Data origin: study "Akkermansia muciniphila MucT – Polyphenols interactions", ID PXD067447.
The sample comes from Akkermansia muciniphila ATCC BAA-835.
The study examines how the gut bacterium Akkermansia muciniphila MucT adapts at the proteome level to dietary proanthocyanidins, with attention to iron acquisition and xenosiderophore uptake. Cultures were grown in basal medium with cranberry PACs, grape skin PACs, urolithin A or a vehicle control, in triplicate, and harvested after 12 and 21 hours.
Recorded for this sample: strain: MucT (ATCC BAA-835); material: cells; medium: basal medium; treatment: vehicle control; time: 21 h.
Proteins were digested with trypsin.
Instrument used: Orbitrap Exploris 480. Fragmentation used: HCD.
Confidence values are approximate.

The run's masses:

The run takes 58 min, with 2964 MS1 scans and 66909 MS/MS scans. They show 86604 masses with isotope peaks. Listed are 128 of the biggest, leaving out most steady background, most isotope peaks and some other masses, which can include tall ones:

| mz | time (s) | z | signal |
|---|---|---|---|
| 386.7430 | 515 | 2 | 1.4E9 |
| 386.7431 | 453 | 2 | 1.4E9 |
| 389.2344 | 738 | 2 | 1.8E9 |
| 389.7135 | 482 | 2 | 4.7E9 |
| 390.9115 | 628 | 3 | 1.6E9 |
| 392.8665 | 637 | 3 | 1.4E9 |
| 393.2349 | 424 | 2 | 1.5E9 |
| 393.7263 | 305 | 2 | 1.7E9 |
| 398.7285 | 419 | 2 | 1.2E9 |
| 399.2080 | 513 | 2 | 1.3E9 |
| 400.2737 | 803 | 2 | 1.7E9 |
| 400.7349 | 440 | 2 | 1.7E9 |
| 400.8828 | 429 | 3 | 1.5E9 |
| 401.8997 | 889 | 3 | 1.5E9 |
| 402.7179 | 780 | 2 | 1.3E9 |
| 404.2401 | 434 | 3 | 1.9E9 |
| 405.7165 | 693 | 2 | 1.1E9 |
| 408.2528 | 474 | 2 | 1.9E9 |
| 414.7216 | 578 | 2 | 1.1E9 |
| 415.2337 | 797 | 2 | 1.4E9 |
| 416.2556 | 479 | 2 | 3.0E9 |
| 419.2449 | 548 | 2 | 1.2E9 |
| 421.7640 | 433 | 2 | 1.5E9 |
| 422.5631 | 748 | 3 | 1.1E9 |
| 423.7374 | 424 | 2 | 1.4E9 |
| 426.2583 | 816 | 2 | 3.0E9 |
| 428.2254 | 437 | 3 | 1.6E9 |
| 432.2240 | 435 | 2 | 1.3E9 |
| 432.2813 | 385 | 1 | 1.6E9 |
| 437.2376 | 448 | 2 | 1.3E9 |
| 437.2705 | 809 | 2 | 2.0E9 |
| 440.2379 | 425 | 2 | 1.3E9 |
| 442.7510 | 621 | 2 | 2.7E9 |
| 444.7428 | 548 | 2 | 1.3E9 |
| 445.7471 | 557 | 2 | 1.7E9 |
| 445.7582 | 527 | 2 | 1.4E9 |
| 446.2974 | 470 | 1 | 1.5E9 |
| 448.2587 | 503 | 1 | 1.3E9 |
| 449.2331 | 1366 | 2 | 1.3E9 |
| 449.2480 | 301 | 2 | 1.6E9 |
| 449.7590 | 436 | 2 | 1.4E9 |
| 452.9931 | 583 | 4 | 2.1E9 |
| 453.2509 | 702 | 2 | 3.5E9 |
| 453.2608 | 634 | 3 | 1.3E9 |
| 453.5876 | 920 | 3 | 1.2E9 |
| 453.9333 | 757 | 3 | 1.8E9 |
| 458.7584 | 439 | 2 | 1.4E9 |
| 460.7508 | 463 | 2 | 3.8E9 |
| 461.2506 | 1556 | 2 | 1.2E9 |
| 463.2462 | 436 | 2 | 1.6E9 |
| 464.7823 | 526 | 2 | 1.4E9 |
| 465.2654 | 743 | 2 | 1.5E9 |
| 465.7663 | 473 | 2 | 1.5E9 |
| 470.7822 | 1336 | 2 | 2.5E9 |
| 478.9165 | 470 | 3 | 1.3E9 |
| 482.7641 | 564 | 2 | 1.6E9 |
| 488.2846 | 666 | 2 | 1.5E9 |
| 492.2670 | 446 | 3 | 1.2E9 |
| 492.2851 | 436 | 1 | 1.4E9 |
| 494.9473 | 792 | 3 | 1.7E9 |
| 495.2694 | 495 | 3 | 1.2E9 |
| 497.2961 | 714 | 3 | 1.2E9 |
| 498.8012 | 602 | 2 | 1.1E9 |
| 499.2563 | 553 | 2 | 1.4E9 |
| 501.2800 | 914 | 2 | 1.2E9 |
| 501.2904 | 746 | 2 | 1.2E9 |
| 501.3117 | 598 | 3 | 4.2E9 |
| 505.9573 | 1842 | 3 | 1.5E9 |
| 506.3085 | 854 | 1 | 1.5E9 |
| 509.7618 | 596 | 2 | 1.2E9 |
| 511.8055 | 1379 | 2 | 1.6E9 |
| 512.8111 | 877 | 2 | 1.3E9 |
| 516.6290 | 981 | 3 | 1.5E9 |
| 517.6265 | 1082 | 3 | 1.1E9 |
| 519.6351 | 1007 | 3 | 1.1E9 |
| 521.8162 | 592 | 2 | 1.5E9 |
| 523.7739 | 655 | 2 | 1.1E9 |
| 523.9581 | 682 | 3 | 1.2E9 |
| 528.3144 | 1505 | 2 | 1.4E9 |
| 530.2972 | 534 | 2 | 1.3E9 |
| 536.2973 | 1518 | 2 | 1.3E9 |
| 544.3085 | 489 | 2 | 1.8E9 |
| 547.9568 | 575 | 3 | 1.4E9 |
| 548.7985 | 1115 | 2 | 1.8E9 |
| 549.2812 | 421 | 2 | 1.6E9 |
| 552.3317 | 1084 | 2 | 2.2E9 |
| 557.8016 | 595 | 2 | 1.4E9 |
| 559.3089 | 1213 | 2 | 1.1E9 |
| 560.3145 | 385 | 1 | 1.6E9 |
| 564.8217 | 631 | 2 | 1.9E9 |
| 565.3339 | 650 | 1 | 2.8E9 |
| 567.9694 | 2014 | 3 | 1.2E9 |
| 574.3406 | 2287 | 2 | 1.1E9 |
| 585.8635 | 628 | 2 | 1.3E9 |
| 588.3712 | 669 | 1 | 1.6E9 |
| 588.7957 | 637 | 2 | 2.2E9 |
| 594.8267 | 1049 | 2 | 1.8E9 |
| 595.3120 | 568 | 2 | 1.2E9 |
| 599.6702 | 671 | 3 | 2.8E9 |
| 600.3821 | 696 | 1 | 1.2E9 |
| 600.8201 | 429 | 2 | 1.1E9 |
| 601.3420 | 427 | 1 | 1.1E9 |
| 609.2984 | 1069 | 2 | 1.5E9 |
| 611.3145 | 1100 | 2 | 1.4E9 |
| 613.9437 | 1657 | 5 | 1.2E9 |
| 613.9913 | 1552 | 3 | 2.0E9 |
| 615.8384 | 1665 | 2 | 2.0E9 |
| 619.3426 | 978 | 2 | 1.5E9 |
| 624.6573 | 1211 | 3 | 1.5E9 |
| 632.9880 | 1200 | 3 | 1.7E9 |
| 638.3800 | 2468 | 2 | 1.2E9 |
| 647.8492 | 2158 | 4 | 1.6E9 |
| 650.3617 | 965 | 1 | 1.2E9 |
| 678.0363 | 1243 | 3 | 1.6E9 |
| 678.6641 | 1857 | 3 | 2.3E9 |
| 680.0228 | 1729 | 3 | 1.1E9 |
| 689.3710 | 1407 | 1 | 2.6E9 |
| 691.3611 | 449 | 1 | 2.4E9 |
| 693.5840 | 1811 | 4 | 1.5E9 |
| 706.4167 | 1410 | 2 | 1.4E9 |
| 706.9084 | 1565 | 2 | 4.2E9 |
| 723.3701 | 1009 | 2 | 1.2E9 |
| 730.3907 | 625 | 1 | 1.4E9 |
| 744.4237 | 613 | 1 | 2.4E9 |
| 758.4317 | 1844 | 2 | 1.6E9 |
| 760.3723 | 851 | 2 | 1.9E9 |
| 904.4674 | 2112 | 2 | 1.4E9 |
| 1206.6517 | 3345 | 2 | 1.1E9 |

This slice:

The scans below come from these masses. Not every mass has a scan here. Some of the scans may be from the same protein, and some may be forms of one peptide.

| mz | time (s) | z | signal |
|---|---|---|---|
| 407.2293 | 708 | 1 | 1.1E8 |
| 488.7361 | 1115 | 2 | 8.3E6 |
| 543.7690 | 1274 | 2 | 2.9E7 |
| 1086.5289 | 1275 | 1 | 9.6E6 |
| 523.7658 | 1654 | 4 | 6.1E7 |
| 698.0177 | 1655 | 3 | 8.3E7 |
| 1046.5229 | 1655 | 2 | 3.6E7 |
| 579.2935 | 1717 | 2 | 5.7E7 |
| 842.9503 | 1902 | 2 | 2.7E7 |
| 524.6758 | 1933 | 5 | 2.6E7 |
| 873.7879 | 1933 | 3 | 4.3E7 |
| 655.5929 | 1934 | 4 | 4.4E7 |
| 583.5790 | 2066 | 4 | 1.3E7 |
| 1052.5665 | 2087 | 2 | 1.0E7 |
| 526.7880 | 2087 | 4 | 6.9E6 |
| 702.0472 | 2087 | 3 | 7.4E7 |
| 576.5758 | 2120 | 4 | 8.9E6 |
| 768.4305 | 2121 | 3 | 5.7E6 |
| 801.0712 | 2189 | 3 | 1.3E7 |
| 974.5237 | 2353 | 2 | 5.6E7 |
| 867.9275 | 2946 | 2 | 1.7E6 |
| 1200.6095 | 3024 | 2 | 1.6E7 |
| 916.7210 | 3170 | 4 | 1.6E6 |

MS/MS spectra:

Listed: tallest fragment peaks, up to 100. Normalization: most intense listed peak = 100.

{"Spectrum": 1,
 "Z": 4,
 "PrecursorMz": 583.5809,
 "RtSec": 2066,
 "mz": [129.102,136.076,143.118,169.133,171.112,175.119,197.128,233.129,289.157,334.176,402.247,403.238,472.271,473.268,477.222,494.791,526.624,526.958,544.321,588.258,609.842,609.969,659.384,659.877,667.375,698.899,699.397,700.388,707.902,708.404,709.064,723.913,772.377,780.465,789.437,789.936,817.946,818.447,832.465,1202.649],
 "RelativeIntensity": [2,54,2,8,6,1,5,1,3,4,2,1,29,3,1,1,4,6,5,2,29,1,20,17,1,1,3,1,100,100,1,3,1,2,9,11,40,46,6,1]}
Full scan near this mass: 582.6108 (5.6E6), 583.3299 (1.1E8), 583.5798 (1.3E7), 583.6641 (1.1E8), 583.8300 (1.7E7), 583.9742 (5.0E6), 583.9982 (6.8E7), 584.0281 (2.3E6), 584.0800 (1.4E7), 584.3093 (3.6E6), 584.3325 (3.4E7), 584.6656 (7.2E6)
Candidate: RGDMQALLLNKINDEFVKVK
ID confidence: 60%
Close rivals: none in contention
Explained peaks:
667.375 y11++
723.913 y12++
780.465 y13++
588.258 b5+
772.377 b7+
129.102 y1-H2O+

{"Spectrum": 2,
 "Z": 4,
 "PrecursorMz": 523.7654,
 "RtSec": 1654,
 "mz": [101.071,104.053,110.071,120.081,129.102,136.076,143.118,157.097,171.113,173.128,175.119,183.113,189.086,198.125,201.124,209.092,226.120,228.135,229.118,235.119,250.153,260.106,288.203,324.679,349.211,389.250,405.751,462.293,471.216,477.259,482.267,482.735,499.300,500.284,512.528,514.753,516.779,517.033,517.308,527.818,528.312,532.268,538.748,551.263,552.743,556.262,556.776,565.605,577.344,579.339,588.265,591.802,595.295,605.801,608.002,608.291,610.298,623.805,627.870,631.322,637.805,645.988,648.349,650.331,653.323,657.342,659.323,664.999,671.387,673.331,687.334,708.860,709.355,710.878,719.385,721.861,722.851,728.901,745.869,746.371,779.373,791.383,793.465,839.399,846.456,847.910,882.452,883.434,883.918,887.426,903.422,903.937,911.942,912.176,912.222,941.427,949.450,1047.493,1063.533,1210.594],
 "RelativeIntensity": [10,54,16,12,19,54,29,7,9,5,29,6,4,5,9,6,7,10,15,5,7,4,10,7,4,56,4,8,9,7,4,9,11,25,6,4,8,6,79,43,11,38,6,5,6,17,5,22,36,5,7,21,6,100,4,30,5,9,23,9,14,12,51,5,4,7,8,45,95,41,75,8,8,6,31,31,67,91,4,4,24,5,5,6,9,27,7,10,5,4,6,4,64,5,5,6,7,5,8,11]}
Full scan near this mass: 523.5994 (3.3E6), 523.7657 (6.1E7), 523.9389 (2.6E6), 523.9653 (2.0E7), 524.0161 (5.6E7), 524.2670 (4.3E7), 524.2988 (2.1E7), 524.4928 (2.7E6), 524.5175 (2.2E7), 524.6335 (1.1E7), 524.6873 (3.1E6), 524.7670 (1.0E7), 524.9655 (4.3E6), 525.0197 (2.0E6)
Candidate: VGIGAHDERGAFYAMQTLR
ID confidence: 99%
Close rivals: none in contention
Explained peaks:
175.119 y1+
288.203 y2+
389.250 y3+
517.308 y4+
648.349 y5+
324.679 y5++
719.385 y6+
882.452 y7+
657.342 y11++
721.861 y12++
847.910 y14++
565.605 y14+++
883.434 y15++
911.942 y16++
608.291 y16+++
645.988 y17+++
664.999 y18+++
157.097 b2+
650.331 b7+
779.373 b8+
1063.533 b11+
532.268 b11++
1210.594 b12+
605.801 b12++
687.334 b13++
722.851 b14++
499.300 y4-H2O+
500.284 y4-NH3+
250.153 y4-H2O++
631.322 y5-NH3+
839.399 y14-NH3++
903.422 y16-NH3++
129.102 a2+
143.118 int GI-CO
171.113 int GI
228.135 int GIG
260.106 int MQ
101.071 immonium Q
104.053 immonium M
110.071 immonium H
120.081 immonium F
136.076 immonium Y

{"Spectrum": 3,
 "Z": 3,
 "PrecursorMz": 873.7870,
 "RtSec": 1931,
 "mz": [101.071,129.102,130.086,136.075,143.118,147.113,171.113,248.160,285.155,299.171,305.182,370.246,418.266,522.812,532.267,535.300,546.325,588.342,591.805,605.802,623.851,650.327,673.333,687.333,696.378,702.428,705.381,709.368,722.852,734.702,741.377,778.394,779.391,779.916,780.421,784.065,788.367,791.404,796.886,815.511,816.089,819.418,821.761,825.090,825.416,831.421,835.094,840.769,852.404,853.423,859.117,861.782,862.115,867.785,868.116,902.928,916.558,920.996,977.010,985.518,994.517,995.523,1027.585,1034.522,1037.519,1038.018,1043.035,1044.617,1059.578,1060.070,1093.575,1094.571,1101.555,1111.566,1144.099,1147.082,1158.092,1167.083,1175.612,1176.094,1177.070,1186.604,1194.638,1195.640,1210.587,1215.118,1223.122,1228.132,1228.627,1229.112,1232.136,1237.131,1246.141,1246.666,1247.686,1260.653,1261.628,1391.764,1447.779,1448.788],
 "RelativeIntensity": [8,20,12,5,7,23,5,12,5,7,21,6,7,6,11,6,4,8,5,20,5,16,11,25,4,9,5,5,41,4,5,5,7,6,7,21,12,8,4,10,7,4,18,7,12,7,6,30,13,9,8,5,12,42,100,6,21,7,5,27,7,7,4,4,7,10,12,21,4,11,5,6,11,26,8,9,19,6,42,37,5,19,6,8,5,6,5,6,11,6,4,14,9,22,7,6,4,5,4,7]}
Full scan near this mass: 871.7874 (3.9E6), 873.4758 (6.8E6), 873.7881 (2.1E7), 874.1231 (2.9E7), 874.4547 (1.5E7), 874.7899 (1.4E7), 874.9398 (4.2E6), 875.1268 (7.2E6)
Relative to scan 2, the neutral mass is about 527.31 Da heavier. Shared peaks include scan 2's b7+, b11++, b12+, b12++, b13++ and b14++. Shifted by that mass, divided by the ion's charge: that scan's y1+ to 702.428 (y6+ here), y2+ to 815.511 (y7+ here), y3+ to 916.558 (y8+ here), y4+ to 1044.617 (y9+ here), y11++ to 920.996 (y16++ here).
Candidate: VGIGAHDERGAFYAMQTLRQLGTK
ID confidence: 99%
Close rivals: none in contention
Explained peaks:
147.113 y1+
248.160 y2+
305.182 y3+
418.266 y4+
546.325 y5+
702.428 y6+
815.511 y7+
916.558 y8+
1044.617 y9+
522.812 y9++
623.851 y11++
705.381 y12++
920.996 y16++
985.518 y17++
1043.035 y18++
1111.566 y19++
1147.082 y20++
784.065 y21+++
1232.136 y22++
821.761 y22+++
1260.653 y23++
840.769 y23+++
535.300 b6+
650.327 b7+
532.267 b11++
1210.587 b12+
605.802 b12++
687.333 b13++
722.852 b14++
788.367 b15++
852.404 b16++
902.928 b17++
1037.519 b19++
1101.555 b20++
1158.092 b21++
1186.604 b22++
1237.131 b23++
130.086 y1-NH3+
1027.585 y9-NH3+
696.378 y12-H2O++
977.010 y17-NH3++
1034.522 y18-NH3++
1167.083 y21-NH3++
1223.122 y22-H2O++
1228.132 b23-H2O++
129.102 a2+
867.785 precursor-H2O+++
868.116 precursor-NH3+++
101.071 immonium Q
136.075 immonium Y
1038.018 b19++ 13C
1228.627 b23-H2O++ 13C
Probable second peptide in the scan: AVQGPVTVDVAASYLQK (2+), giving b2+ 171.113, b3+ 299.171, y7+ 780.421, y9+ 994.517, y11+ 1194.638, b13+ 1195.640, y14+ 1447.779

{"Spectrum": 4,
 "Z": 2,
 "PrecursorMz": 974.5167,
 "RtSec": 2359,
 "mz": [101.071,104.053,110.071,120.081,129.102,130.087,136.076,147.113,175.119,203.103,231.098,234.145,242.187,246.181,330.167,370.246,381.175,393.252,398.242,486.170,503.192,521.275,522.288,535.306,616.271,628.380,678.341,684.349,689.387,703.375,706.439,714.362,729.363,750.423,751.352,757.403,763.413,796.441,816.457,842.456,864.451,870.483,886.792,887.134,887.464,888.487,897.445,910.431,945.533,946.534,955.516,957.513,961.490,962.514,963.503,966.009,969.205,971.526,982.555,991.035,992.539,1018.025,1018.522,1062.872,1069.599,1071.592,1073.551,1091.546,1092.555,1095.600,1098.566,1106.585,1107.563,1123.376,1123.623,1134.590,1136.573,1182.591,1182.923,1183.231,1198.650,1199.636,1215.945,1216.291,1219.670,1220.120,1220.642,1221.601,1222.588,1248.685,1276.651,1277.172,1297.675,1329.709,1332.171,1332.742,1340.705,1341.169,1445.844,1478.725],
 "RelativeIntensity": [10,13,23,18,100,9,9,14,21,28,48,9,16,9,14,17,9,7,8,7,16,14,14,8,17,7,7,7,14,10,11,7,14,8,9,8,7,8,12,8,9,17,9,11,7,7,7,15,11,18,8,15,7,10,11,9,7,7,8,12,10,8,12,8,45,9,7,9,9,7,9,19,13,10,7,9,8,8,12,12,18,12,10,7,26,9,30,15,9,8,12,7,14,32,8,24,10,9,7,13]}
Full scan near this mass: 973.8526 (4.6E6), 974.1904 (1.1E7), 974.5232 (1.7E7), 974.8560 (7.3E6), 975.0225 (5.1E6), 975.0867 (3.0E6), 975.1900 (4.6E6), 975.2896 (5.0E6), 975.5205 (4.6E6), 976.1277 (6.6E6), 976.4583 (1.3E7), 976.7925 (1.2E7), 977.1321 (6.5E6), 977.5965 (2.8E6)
Candidate: GDMQALLLNKINDEFVK
ID confidence: 99%
Close rivals: none in contention
Explained peaks:
147.113 y1+
246.181 y2+
393.252 y3+
522.288 y4+
751.352 y6+
864.451 y7+
992.539 y8+
1106.585 y9+
1219.670 y10+
1332.742 y11+
1445.844 y12+
888.487 y15++
503.192 b5+
616.271 b6+
729.363 b7+
842.456 b8+
129.102 y1-H2O+
130.087 y1-NH3+
750.423 y13-NH3++
486.170 b5-NH3+
966.009 precursor-NH3++
101.071 immonium Q
104.053 immonium M
120.081 immonium F

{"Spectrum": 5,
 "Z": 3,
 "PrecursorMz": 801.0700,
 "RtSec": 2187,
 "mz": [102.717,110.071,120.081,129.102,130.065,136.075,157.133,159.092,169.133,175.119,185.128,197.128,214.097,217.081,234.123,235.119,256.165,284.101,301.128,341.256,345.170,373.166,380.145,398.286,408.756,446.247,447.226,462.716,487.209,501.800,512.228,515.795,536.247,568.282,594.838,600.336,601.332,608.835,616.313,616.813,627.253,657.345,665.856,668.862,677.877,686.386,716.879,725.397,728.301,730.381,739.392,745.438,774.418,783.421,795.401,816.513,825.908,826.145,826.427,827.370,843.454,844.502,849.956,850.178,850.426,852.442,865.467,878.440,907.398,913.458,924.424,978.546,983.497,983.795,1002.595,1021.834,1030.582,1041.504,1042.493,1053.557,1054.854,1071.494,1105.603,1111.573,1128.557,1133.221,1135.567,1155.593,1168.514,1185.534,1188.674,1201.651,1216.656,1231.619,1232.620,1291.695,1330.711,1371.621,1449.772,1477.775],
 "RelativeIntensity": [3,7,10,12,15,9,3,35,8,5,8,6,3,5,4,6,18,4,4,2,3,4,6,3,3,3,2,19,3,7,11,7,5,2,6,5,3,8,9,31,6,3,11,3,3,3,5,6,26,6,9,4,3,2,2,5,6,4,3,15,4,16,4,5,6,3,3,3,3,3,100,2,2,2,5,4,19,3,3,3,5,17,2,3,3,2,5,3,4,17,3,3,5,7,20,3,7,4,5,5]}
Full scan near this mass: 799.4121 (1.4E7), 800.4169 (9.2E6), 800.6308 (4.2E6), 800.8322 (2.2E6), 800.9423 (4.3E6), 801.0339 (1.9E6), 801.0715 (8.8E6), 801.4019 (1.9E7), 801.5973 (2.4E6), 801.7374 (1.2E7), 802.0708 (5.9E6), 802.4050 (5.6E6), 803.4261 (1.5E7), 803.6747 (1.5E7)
Candidate: IKRPSYVWWNFPVTDYC(+71.04)R
ID confidence: 75%
Close rivals: none in contention
Explained peaks:
175.119 y1+
512.228 y3+
627.253 y4+
728.301 y5+
827.370 y6+
924.424 y7+
462.716 y7++
1071.494 y8+
536.247 y8++
1185.534 y9+
1371.621 y10+
398.286 b3+
745.438 b6+
844.502 b7+
1030.582 b8+
515.795 b8++
1216.656 b9+
608.835 b9++
1330.711 b10+
665.856 b10++
1477.775 b11+
739.392 b11++
907.398 y7-NH3+
1168.514 y9-NH3+
657.345 b10-NH3++
730.381 b11-H2O++
816.513 a7+
1188.674 a9+
1449.772 a11+
795.401 precursor-NH3+++
169.133 int PV-CO
197.128 int PV
217.081 int TD
301.128 int WN
345.170 int WW-CO
373.166 int WW
380.145 int TDY
447.226 int PSYV
487.209 int WWN
120.081 immonium F
136.075 immonium Y
159.092 immonium W

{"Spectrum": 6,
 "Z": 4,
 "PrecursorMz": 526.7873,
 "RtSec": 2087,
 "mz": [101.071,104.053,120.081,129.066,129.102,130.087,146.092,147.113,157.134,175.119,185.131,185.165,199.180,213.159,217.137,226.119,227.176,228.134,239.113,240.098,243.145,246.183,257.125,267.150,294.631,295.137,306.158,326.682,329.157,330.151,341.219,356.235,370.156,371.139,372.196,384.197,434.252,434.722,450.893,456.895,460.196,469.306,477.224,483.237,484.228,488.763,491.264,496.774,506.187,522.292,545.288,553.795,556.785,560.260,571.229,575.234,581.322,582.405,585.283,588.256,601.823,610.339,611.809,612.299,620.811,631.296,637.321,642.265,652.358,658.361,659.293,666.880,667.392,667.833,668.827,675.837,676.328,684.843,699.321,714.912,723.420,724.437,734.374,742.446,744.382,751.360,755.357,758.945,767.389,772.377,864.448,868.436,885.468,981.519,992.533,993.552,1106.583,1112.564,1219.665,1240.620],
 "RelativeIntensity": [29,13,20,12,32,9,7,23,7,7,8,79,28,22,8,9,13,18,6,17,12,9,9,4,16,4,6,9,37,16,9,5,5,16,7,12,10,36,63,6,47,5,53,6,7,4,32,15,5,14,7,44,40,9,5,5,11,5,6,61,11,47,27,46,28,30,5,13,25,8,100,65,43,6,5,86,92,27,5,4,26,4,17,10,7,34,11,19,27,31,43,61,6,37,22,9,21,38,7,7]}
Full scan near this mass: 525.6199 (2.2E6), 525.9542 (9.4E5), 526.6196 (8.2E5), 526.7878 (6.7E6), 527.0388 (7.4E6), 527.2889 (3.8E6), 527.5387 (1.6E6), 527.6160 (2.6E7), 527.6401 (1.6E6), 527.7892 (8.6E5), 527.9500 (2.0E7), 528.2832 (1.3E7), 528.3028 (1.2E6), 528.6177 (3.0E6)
Against scan 4, this peptide measures about 156.10 Da heavier. The peaks in common include that scan's y1+, y2+, y4+, y6+, y7+, y8+, y9+ and y10+. Moved by the same mass: scan 4's b5+ to 659.293 (b6+ here), b6+ to 772.377 (b7+ here), b7+ to 885.468 (b8+ here).
Candidate: RGDMQALLLNKINDEFVK
ID confidence: 99%
Close rivals: none in contention
Explained peaks:
147.113 y1+
246.183 y2+
522.292 y4+
637.321 y5+
751.360 y6+
864.448 y7+
992.533 y8+
496.774 y8++
1106.583 y9+
553.795 y9++
1219.665 y10+
610.339 y10++
666.880 y11++
723.420 y12++
758.945 y13++
329.157 b3+
460.196 b4+
588.256 b5+
294.631 b5++
659.293 b6+
330.151 b6++
772.377 b7+
885.468 b8+
129.102 y1-H2O+
130.087 y1-NH3+
545.288 y9-NH3++
601.823 y10-NH3++
658.361 y11-NH3++
714.912 y12-NH3++
571.229 b5-NH3+
642.265 b6-NH3+
755.357 b7-NH3+
868.436 b8-NH3+
434.722 b8-NH3++
981.519 b9-NH3+
491.264 b9-NH3++
560.260 a5+
631.296 a6+
744.382 a7+
199.180 int LL-CO
227.176 int LL
228.134 int LN
243.145 int NK
506.187 int NDEF
101.071 immonium Q
104.053 immonium M
120.081 immonium F
Probable second peptide in the scan: LVQQMLTDAFKMR (3+), giving y1+ 175.119, b2+ 213.159, y2+ 306.158, b3+ 341.219, y3+ 434.252, y4+ 581.322, y5+ 652.358, y6+ 767.389, y9+ 1112.564, y10+ 1240.620

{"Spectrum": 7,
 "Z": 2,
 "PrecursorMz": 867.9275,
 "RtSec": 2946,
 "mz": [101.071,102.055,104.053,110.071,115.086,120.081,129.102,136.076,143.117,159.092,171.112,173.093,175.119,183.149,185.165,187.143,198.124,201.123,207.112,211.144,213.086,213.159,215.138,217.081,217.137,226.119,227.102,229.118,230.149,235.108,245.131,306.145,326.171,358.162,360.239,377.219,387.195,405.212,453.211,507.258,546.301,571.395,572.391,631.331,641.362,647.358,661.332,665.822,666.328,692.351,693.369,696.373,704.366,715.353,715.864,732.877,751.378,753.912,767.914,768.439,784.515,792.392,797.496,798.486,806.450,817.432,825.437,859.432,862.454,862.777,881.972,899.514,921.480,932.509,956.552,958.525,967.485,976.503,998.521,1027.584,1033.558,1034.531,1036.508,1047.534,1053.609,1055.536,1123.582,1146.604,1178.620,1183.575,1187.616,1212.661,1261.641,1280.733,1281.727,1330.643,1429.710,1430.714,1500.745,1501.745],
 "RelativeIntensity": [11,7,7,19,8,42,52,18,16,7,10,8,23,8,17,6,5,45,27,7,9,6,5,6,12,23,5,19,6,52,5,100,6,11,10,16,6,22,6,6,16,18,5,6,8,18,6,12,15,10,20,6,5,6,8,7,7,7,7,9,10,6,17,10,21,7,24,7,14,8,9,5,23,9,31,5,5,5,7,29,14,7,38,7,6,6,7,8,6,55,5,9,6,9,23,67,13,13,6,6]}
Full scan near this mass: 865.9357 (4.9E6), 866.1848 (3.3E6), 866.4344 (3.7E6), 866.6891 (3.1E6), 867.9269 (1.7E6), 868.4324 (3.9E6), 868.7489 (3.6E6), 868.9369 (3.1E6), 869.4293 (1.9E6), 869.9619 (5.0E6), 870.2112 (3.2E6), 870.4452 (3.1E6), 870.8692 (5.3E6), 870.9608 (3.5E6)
Candidate: SFAVFFDDIFGEGKR
ID confidence: 99%
Close rivals: none in contention
Explained peaks:
175.119 y1+
360.239 y3+
546.301 y5+
693.369 y6+
806.450 y7+
921.480 y8+
1036.508 y9+
1183.575 y10+
1330.643 y11+
665.822 y11++
1429.710 y12+
715.353 y12++
1500.745 y13+
235.108 b2+
306.145 b3+
405.212 b4+
207.112 a2+
377.219 a4+
102.055 immonium E
120.081 immonium F
666.328 y11++ 13C
1430.714 y12+ 13C
1501.745 y13+ 13C

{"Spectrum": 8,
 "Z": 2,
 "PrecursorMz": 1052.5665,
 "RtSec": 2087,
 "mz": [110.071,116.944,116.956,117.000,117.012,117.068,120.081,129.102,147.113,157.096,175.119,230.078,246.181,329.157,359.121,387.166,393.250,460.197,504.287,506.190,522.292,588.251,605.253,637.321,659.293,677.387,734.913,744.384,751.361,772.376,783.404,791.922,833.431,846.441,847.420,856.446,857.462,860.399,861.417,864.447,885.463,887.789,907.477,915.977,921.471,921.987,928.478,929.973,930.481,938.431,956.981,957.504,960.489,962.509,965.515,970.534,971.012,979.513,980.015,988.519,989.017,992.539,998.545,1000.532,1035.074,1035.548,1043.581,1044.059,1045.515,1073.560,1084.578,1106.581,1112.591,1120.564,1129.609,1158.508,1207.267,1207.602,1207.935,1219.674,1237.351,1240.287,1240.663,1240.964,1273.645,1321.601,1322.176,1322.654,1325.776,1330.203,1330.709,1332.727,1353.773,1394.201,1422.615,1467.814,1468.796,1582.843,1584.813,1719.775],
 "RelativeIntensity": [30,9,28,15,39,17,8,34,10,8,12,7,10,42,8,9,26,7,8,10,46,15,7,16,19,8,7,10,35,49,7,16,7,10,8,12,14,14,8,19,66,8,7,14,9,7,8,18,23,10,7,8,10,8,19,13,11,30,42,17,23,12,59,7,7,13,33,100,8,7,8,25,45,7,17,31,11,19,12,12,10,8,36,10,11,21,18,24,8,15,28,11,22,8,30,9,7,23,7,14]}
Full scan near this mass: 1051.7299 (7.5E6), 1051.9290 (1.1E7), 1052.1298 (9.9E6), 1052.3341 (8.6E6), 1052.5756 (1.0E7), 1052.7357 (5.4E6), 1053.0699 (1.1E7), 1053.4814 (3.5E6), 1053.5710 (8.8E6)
The same neutral mass as scan 6, at another charge and at about the same time. Shared peaks include scan 6's y2+, y4+, y5+, y6+, y7+, y8+, y9+ and y10+.
Candidate: RGDMQALLLNKINDEFVK
ID confidence: 99%
Close rivals: none in contention
Explained peaks:
147.113 y1+
246.181 y2+
393.250 y3+
522.292 y4+
637.321 y5+
751.361 y6+
864.447 y7+
992.539 y8+
1106.581 y9+
1219.674 y10+
329.157 b3+
460.197 b4+
588.251 b5+
659.293 b6+
772.376 b7+
885.463 b8+
998.545 b9+
1112.591 b10+
1353.773 b12+
677.387 b12++
1467.814 b13+
1582.843 b14+
791.922 b14++
856.446 b15++
929.973 b16++
979.513 b17++
129.102 y1-H2O+
504.287 y4-H2O+
846.441 y7-H2O+
847.420 y7-NH3+
965.515 y17-H2O++
783.404 b14-NH3++
921.471 b16-NH3++
744.384 a7+
857.462 a8+
1325.776 a12+
1044.059 precursor-NH3++
230.078 int ND
359.121 int NDE
506.190 int NDEF
120.081 immonium F
930.481 b16++ 13C
980.015 b17++ 13C

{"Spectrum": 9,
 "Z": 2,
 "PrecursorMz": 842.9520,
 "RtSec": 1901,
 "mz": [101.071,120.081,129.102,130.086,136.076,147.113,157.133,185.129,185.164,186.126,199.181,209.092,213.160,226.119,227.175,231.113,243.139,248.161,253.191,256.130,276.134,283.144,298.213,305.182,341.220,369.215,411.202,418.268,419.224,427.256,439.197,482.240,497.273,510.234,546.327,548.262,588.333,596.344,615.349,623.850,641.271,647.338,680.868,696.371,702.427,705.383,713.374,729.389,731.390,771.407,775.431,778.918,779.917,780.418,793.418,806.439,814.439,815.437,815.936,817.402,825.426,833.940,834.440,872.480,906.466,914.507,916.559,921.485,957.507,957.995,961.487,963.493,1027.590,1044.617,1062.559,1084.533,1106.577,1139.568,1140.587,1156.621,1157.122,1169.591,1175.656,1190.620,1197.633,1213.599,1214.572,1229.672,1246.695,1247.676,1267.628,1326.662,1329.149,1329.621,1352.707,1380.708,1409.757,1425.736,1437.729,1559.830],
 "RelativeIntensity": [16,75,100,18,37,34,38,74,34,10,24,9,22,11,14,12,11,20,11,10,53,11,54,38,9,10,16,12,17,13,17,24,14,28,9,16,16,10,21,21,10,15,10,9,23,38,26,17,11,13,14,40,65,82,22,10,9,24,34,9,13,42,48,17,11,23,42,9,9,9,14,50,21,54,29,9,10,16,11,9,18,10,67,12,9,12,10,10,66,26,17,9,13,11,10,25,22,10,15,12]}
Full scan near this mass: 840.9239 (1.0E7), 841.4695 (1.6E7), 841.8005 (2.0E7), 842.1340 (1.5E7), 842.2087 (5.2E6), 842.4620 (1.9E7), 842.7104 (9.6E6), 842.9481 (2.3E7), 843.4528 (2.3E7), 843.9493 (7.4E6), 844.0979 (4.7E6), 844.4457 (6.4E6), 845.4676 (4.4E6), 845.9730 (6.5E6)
Relative to scan 3, this peptide measures about 934.45 Da lighter. Shared peaks include that scan's y3+, y4+, y5+, y6+, y8+, y9+, y11++ and y12++. Shifted by that mass: that scan's b12+ to 276.134 (b3+ here).
Candidate: GAFYAMQTLRQLGTK
ID confidence: 90%
Close rivals: none in contention
Explained peaks:
147.113 y1+
248.161 y2+
305.182 y3+
418.268 y4+
546.327 y5+
702.427 y6+
916.559 y8+
1044.617 y9+
1175.656 y10+
588.333 y10++
1246.695 y11+
623.850 y11++
1409.757 y12+
705.383 y12++
778.918 y13++
814.439 y14++
276.134 b3+
439.197 b4+
510.234 b5+
641.271 b6+
1139.568 b10+
1267.628 b11+
1380.708 b12+
1437.729 b13+
129.102 y1-H2O+
130.086 y1-NH3+
1027.590 y9-NH3+
1229.672 y11-NH3+
696.371 y12-H2O++
101.071 a2+
411.202 a4+
482.240 a5+
1352.707 a12+
833.940 precursor-H2O++
834.440 precursor-NH3++
120.081 immonium F
136.076 immonium Y
Probable second peptide in the scan: IALIEYKDGEKSYILAPTGLQVGMKVESGQK (4+), giving b2+ 185.129, b3+ 298.213, y4+ 419.224, y6+ 647.338, y7+ 775.431, y9+ 963.493, y10+ 1062.559, y11+ 1190.620

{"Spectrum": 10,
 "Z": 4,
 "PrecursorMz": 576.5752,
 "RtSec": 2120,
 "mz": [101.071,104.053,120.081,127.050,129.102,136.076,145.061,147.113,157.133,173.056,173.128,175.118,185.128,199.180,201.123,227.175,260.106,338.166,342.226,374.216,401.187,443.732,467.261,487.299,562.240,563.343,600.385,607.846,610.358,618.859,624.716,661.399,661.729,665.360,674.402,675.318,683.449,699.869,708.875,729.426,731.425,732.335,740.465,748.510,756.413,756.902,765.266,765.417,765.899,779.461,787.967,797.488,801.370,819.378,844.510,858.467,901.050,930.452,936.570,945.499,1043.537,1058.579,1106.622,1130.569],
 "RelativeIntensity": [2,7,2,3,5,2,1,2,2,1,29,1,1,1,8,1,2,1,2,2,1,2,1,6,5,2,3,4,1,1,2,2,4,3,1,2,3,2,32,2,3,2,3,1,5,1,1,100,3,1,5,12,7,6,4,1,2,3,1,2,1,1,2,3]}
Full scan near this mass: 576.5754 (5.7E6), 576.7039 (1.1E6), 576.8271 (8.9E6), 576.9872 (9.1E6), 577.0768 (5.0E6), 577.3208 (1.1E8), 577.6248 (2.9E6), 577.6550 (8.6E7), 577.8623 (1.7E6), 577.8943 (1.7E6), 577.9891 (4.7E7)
Relative to scan 4, the neutral mass is about 355.25 Da heavier. Shared peaks include that scan's y1+. Shifted by that mass: scan 4's y3+ to 748.510 (y6+ here), y6+ to 1106.622 (y9+ here).
Candidate: GDMQALLLNKINDEFVKVKK
ID confidence: 90%
Close rivals: none in contention
Explained peaks:
147.113 y1+
748.510 y6+
1106.622 y9+
610.358 y10++
674.402 y11++
731.425 y12++
787.967 y13++
844.510 y14++
563.343 y14+++
901.050 y15++
936.570 y16++
624.716 y16+++
173.056 b2+
129.102 y1-H2O+
779.461 y13-NH3++
145.061 a2+
101.071 immonium Q
104.053 immonium M
120.081 immonium F
Probable second peptide in the scan: HGGFYLGSIGGPAAILAK (3+), giving b5+ 562.240, y7+ 683.449, y8+ 740.465, y9+ 797.488, b8+ 819.378

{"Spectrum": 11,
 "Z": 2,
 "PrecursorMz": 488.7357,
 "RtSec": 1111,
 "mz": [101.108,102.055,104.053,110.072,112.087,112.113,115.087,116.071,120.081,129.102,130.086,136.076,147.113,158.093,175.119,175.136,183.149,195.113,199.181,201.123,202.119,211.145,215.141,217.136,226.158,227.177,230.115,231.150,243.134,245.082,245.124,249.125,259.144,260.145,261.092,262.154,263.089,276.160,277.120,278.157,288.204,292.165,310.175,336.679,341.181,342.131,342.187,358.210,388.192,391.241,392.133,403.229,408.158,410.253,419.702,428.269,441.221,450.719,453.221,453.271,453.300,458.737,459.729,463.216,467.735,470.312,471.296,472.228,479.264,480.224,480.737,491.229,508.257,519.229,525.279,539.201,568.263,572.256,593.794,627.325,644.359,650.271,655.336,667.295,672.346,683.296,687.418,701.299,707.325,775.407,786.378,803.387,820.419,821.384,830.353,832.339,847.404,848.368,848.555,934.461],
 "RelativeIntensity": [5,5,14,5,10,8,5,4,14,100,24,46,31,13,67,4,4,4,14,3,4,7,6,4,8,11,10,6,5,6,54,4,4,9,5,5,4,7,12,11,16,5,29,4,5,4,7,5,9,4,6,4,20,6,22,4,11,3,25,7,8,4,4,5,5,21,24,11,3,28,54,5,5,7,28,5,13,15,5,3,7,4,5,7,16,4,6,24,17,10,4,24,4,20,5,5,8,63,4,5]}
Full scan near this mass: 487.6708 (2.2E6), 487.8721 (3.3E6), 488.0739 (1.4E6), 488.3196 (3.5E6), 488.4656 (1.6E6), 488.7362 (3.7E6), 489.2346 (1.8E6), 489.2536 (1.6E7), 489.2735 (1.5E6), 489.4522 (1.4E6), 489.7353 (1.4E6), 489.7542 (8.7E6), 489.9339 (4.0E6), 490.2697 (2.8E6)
Candidate: KFEMMYK
ID confidence: 99%
Close rivals: none in contention
Explained peaks:
147.113 y1+
310.175 y2+
441.221 y3+
572.256 y4+
701.299 y5+
848.368 y6+
667.295 b5+
830.353 b6+
129.102 y1-H2O+
130.086 y1-NH3+
292.165 y2-H2O+
683.296 y5-H2O+
259.144 b2-NH3+
388.192 b3-NH3+
519.229 b4-NH3+
650.271 b5-NH3+
101.108 a1+
480.224 precursor-NH3++
392.133 int EMM
408.158 int FEM
539.201 int FEMM
102.055 immonium E
104.053 immonium M
120.081 immonium F
136.076 immonium Y

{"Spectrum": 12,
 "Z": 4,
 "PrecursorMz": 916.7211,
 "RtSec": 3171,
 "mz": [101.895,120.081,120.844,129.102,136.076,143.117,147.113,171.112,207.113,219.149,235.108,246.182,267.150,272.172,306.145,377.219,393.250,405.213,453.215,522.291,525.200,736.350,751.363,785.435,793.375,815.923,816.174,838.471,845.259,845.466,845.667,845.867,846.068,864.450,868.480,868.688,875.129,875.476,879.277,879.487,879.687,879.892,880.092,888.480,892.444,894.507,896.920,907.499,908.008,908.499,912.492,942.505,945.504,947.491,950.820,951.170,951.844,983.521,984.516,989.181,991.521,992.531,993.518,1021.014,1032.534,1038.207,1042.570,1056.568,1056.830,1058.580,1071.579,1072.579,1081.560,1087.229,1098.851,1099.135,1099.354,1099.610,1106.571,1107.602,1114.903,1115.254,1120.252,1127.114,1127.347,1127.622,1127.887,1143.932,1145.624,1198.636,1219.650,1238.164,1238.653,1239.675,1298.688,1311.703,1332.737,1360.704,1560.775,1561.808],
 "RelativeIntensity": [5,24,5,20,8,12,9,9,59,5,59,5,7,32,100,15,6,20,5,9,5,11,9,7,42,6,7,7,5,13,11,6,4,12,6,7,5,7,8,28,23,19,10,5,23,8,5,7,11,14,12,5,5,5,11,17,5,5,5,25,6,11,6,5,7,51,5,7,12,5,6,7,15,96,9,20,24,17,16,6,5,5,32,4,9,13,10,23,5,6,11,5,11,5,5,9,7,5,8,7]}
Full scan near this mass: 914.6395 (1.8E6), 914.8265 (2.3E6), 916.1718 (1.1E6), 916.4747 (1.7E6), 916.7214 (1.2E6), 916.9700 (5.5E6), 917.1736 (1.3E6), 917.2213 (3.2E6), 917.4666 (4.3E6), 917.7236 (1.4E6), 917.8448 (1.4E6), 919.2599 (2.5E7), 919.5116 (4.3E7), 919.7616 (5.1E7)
Against scan 6, the neutral mass is about 1559.74 Da heavier. The peaks in common include scan 6's y1+, y2+, y4+, y6+, y7+, y8+, y9+ and y10+.
Candidate: SFAVFFDDIFGEGKRGDMQALLLNKINDEFVK
ID confidence: 99%
Close rivals: none in contention
Explained peaks:
147.113 y1+
246.182 y2+
393.250 y3+
522.291 y4+
751.363 y6+
864.450 y7+
992.531 y8+
1106.571 y9+
1219.650 y10+
1332.737 y11+
888.480 y15++
1238.164 y22++
1311.703 y23++
912.492 y24+++
950.820 y25+++
989.181 y26+++
1038.207 y27+++
1087.229 y28+++
1120.252 y29+++
1143.932 y30+++
235.108 b2+
306.145 b3+
405.213 b4+
129.102 y1-H2O+
879.487 y15-H2O++
1107.602 y19-H2O++
207.113 a2+
377.219 a4+
143.117 int AV-CO
171.112 int AV
525.200 int FFDD
120.081 immonium F

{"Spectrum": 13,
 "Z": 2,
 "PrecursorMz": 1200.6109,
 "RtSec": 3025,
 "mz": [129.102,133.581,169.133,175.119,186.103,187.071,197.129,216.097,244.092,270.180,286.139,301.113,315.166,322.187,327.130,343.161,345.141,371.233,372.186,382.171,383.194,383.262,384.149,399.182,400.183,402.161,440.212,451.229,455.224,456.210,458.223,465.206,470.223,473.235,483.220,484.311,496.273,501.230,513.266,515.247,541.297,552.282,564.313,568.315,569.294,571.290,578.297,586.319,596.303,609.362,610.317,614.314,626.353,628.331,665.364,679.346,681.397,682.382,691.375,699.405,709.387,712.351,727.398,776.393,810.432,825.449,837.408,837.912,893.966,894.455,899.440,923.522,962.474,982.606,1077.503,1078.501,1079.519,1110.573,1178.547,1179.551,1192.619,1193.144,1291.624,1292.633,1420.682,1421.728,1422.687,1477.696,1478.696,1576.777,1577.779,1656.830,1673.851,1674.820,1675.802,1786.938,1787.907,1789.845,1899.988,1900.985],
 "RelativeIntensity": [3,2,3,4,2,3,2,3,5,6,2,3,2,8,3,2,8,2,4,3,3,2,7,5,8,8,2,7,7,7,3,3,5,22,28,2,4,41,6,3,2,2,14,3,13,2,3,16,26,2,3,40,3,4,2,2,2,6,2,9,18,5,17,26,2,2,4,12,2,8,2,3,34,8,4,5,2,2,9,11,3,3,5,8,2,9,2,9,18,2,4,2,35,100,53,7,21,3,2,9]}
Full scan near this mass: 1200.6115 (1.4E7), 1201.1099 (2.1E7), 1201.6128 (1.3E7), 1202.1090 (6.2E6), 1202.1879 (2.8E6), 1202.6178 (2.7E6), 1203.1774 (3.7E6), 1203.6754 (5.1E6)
Candidate: TGGEGVILPVGEITDWPDIEFR
ID confidence: 99%
Close rivals: none in contention
Explained peaks:
175.119 y1+
322.187 y2+
451.229 y3+
564.313 y4+
679.346 y5+
776.393 y6+
962.474 y7+
1077.503 y8+
1178.547 y9+
1291.624 y10+
1420.682 y11+
1477.696 y12+
1576.777 y13+
837.408 y14++
1899.988 y16+
216.097 b3+
345.141 b4+
402.161 b5+
501.230 b6+
614.314 b7+
727.398 b8+
923.522 b10+
327.130 b4-H2O+
384.149 b5-H2O+
483.220 b6-H2O+
596.303 b7-H2O+
709.387 b8-H2O+
473.235 a6+
586.319 a7+
699.405 a8+
244.092 int GGE
270.180 int GVI
286.139 int EGV
301.113 int GGEG
343.161 int GEGV
383.194 int PVGE
383.262 int GVIL
496.273 int PVGEI
1078.501 y8+ 13C
1179.551 y9+ 13C

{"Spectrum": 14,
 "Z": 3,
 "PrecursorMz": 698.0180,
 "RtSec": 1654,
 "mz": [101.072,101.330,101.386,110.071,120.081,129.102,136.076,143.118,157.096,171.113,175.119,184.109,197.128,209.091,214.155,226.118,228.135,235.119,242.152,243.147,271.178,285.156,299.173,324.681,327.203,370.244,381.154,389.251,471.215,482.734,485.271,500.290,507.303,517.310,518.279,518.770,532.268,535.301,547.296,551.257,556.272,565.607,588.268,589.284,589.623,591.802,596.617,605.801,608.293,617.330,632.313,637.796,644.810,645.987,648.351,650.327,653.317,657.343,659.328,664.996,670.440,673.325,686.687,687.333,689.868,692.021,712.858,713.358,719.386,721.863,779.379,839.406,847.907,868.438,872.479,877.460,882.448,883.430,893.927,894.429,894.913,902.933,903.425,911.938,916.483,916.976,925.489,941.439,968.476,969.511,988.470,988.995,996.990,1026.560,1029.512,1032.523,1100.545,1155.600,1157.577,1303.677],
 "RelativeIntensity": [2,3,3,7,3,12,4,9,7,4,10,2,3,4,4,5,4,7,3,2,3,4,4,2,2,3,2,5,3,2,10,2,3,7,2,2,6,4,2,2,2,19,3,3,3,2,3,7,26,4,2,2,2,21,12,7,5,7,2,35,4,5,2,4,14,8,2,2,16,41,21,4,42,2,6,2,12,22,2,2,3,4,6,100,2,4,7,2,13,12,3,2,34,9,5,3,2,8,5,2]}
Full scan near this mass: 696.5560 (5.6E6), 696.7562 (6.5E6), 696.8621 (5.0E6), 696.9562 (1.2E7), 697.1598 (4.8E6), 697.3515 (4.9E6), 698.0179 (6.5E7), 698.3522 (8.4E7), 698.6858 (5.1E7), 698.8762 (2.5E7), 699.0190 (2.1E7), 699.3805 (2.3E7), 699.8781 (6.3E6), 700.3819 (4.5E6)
Same neutral mass as scan 2, in a different charge state and at about the same time. The peaks in common include scan 2's y11++, y12++, y14++, y15++, y16++, y16+++, y17+++ and y18+++.
Candidate: VGIGAHDERGAFYAMQTLR
ID confidence: 99%
Close rivals: none in contention
Explained peaks:
175.119 y1+
389.251 y3+
517.310 y4+
648.351 y5+
324.681 y5++
719.386 y6+
882.448 y7+
1029.512 y8+
1100.545 y9+
1157.577 y10+
657.343 y11++
721.863 y12++
847.907 y14++
883.430 y15++
911.938 y16++
608.293 y16+++
968.476 y17++
645.987 y17+++
996.990 y18++
664.996 y18+++
157.096 b2+
327.203 b4+
535.301 b6+
650.327 b7+
532.268 b11++
605.801 b12++
687.333 b13++
902.933 b17++
271.178 y2-NH3+
712.858 y12-H2O++
713.358 y12-NH3++
903.425 y16-NH3++
988.470 y18-NH3++
632.313 b7-H2O+
893.927 b17-H2O++
129.102 a2+
507.303 a6+
692.021 precursor-H2O+++
143.118 int GI-CO
171.113 int GI
228.135 int GIG
242.152 int IGA
299.173 int GIGA
381.154 int GAHD
101.072 immonium Q
110.071 immonium H
120.081 immonium F
136.076 immonium Y
894.429 b17-H2O++ 13C

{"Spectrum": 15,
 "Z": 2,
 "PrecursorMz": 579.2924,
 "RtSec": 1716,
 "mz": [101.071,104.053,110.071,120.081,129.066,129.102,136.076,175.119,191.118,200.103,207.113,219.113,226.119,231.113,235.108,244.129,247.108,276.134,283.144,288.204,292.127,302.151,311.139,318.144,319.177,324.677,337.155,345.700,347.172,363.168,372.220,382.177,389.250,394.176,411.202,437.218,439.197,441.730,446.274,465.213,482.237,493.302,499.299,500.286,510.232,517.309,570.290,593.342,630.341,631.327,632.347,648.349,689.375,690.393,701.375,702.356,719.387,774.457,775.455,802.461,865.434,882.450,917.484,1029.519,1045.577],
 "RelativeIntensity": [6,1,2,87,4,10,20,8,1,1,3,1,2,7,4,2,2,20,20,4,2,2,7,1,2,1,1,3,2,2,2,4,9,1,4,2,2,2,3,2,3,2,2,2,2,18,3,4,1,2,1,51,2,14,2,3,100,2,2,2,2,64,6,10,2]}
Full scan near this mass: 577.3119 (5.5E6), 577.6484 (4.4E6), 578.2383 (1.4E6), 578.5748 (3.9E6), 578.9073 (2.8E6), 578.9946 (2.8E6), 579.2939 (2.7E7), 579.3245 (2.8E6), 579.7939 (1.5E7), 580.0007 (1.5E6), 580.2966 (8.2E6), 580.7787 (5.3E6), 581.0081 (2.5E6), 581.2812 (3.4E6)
Relative to scan 9, this peptide measures about 527.32 Da lighter. The peaks in common include scan 9's b3+, b4+ and b5+. Shifted by that mass, divided by the ion's charge: that scan's y8+ to 389.250 (y3+ here), y9+ to 517.309 (y4+ here), y10+ to 648.349 (y5+ here), y10++ to 324.677 (y5++ here), y11+ to 719.387 (y6+ here).
Candidate: GAFYAMQTLR
ID confidence: 99%
Close rivals: none in contention
Explained peaks:
175.119 y1+
288.204 y2+
389.250 y3+
517.309 y4+
648.349 y5+
324.677 y5++
719.387 y6+
882.450 y7+
441.730 y7++
1029.519 y8+
129.066 b2+
276.134 b3+
439.197 b4+
510.232 b5+
372.220 y3-NH3+
499.299 y4-H2O+
500.286 y4-NH3+
630.341 y5-H2O+
631.327 y5-NH3+
701.375 y6-H2O+
702.356 y6-NH3+
101.071 a2+
411.202 a4+
482.237 a5+
570.290 precursor-H2O++
191.118 int AF-CO
207.113 int YA-CO
219.113 int AF
235.108 int YA
283.144 int FY-CO
311.139 int FY
382.177 int AFY
104.053 immonium M
120.081 immonium F
136.076 immonium Y

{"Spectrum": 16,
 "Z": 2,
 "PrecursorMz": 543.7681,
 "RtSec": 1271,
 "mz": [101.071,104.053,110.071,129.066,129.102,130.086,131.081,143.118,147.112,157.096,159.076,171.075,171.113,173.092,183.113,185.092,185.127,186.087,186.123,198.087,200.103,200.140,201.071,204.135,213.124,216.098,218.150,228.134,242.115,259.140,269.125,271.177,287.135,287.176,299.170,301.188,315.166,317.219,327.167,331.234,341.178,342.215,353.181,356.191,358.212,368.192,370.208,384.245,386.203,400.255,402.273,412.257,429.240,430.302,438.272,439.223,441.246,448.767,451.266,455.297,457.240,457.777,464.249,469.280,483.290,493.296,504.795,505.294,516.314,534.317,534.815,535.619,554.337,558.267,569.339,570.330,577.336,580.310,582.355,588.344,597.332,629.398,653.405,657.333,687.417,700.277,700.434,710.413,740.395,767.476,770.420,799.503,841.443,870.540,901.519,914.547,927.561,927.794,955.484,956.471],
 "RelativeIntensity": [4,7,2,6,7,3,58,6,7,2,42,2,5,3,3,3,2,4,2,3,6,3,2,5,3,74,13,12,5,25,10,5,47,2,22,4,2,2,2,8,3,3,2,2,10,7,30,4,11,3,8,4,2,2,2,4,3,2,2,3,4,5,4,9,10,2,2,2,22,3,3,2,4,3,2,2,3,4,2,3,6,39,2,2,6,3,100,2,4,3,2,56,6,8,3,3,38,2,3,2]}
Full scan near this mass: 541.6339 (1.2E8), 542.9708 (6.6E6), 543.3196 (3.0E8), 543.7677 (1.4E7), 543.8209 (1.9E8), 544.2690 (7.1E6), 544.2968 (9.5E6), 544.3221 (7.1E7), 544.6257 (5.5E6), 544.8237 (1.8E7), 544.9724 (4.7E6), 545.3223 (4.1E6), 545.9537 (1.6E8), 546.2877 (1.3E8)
Candidate: MNTYIYGPK
ID confidence: 90%
Close rivals: none in contention
Explained peaks:
147.112 y1+
301.188 y3+
464.249 y4+
577.336 y5+
740.395 y6+
841.443 y7+
955.484 y8+
129.102 y1-H2O+
130.086 y1-NH3+
104.053 immonium M
Probable second peptide in the scan: SAGAVAINAIAK (2+), giving b2+ 159.076, b3+ 216.098, y2+ 218.150, b4+ 287.135, y3+ 331.234, b5+ 386.203, y4+ 402.273, b6+ 457.240, y5+ 516.314, y6+ 629.398, y7+ 700.434, y8+ 799.503, y9+ 870.540, y10+ 927.561

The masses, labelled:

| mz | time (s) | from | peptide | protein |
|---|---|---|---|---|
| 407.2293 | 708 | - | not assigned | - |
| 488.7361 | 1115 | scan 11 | KFEMMYK | Hyalurononglucosaminidase (B2ULA9) |
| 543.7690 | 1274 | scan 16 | MNTYIYGPK | Hyalurononglucosaminidase (B2ULA9) |
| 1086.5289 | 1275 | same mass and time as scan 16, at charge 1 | MNTYIYGPK | Hyalurononglucosaminidase (B2ULA9) |
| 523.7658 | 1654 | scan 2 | VGIGAHDERGAFYAMQTLR | Hyalurononglucosaminidase (B2ULA9) |
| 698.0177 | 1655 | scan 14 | VGIGAHDERGAFYAMQTLR | Hyalurononglucosaminidase (B2ULA9) |
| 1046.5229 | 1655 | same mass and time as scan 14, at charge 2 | VGIGAHDERGAFYAMQTLR | Hyalurononglucosaminidase (B2ULA9) |
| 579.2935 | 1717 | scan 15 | GAFYAMQTLR | Hyalurononglucosaminidase (B2ULA9) |
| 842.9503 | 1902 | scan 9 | GAFYAMQTLRQLGTK | Hyalurononglucosaminidase (B2ULA9) |
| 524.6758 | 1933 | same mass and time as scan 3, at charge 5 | VGIGAHDERGAFYAMQTLRQLGTK | Hyalurononglucosaminidase (B2ULA9) |
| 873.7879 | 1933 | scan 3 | VGIGAHDERGAFYAMQTLRQLGTK | Hyalurononglucosaminidase (B2ULA9) |
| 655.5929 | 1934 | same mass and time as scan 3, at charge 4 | VGIGAHDERGAFYAMQTLRQLGTK | Hyalurononglucosaminidase (B2ULA9) |
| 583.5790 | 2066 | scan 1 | RGDMQALLLNKINDEFVKVK (uncertain) | Hyalurononglucosaminidase (B2ULA9), if the peptide is right |
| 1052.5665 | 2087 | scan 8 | RGDMQALLLNKINDEFVK | Hyalurononglucosaminidase (B2ULA9) |
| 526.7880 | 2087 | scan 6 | RGDMQALLLNKINDEFVK | Hyalurononglucosaminidase (B2ULA9) |
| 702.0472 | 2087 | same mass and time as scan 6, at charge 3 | RGDMQALLLNKINDEFVK | Hyalurononglucosaminidase (B2ULA9) |
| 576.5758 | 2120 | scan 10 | GDMQALLLNKINDEFVKVKK | Hyalurononglucosaminidase (B2ULA9) |
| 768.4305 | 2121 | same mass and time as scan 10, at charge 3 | GDMQALLLNKINDEFVKVKK | Hyalurononglucosaminidase (B2ULA9) |
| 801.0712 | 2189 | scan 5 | IKRPSYVWWNFPVTDYC(+71.04)R (uncertain) | Hyalurononglucosaminidase (B2ULA9), if the peptide is right |
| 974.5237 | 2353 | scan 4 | GDMQALLLNKINDEFVK | Hyalurononglucosaminidase (B2ULA9) |
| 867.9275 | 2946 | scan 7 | SFAVFFDDIFGEGKR | Hyalurononglucosaminidase (B2ULA9) |
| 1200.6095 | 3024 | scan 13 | TGGEGVILPVGEITDWPDIEFR | Hyalurononglucosaminidase (B2ULA9) |
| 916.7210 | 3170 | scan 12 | SFAVFFDDIFGEGKRGDMQALLLNKINDEFVK | Hyalurononglucosaminidase (B2ULA9) |

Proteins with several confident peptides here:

- Scans 2, 3, 4, 6, 7, 8, 9, 10, 11, 12, 13, 14, 15 and 16: 12 peptides of Hyalurononglucosaminidase (Amuc_0052, B2ULA9). These scans cover residues 83-128, 156-164, 223-229 and 234-268 of its 953 residues. Scans 1 and 5 may belong here too.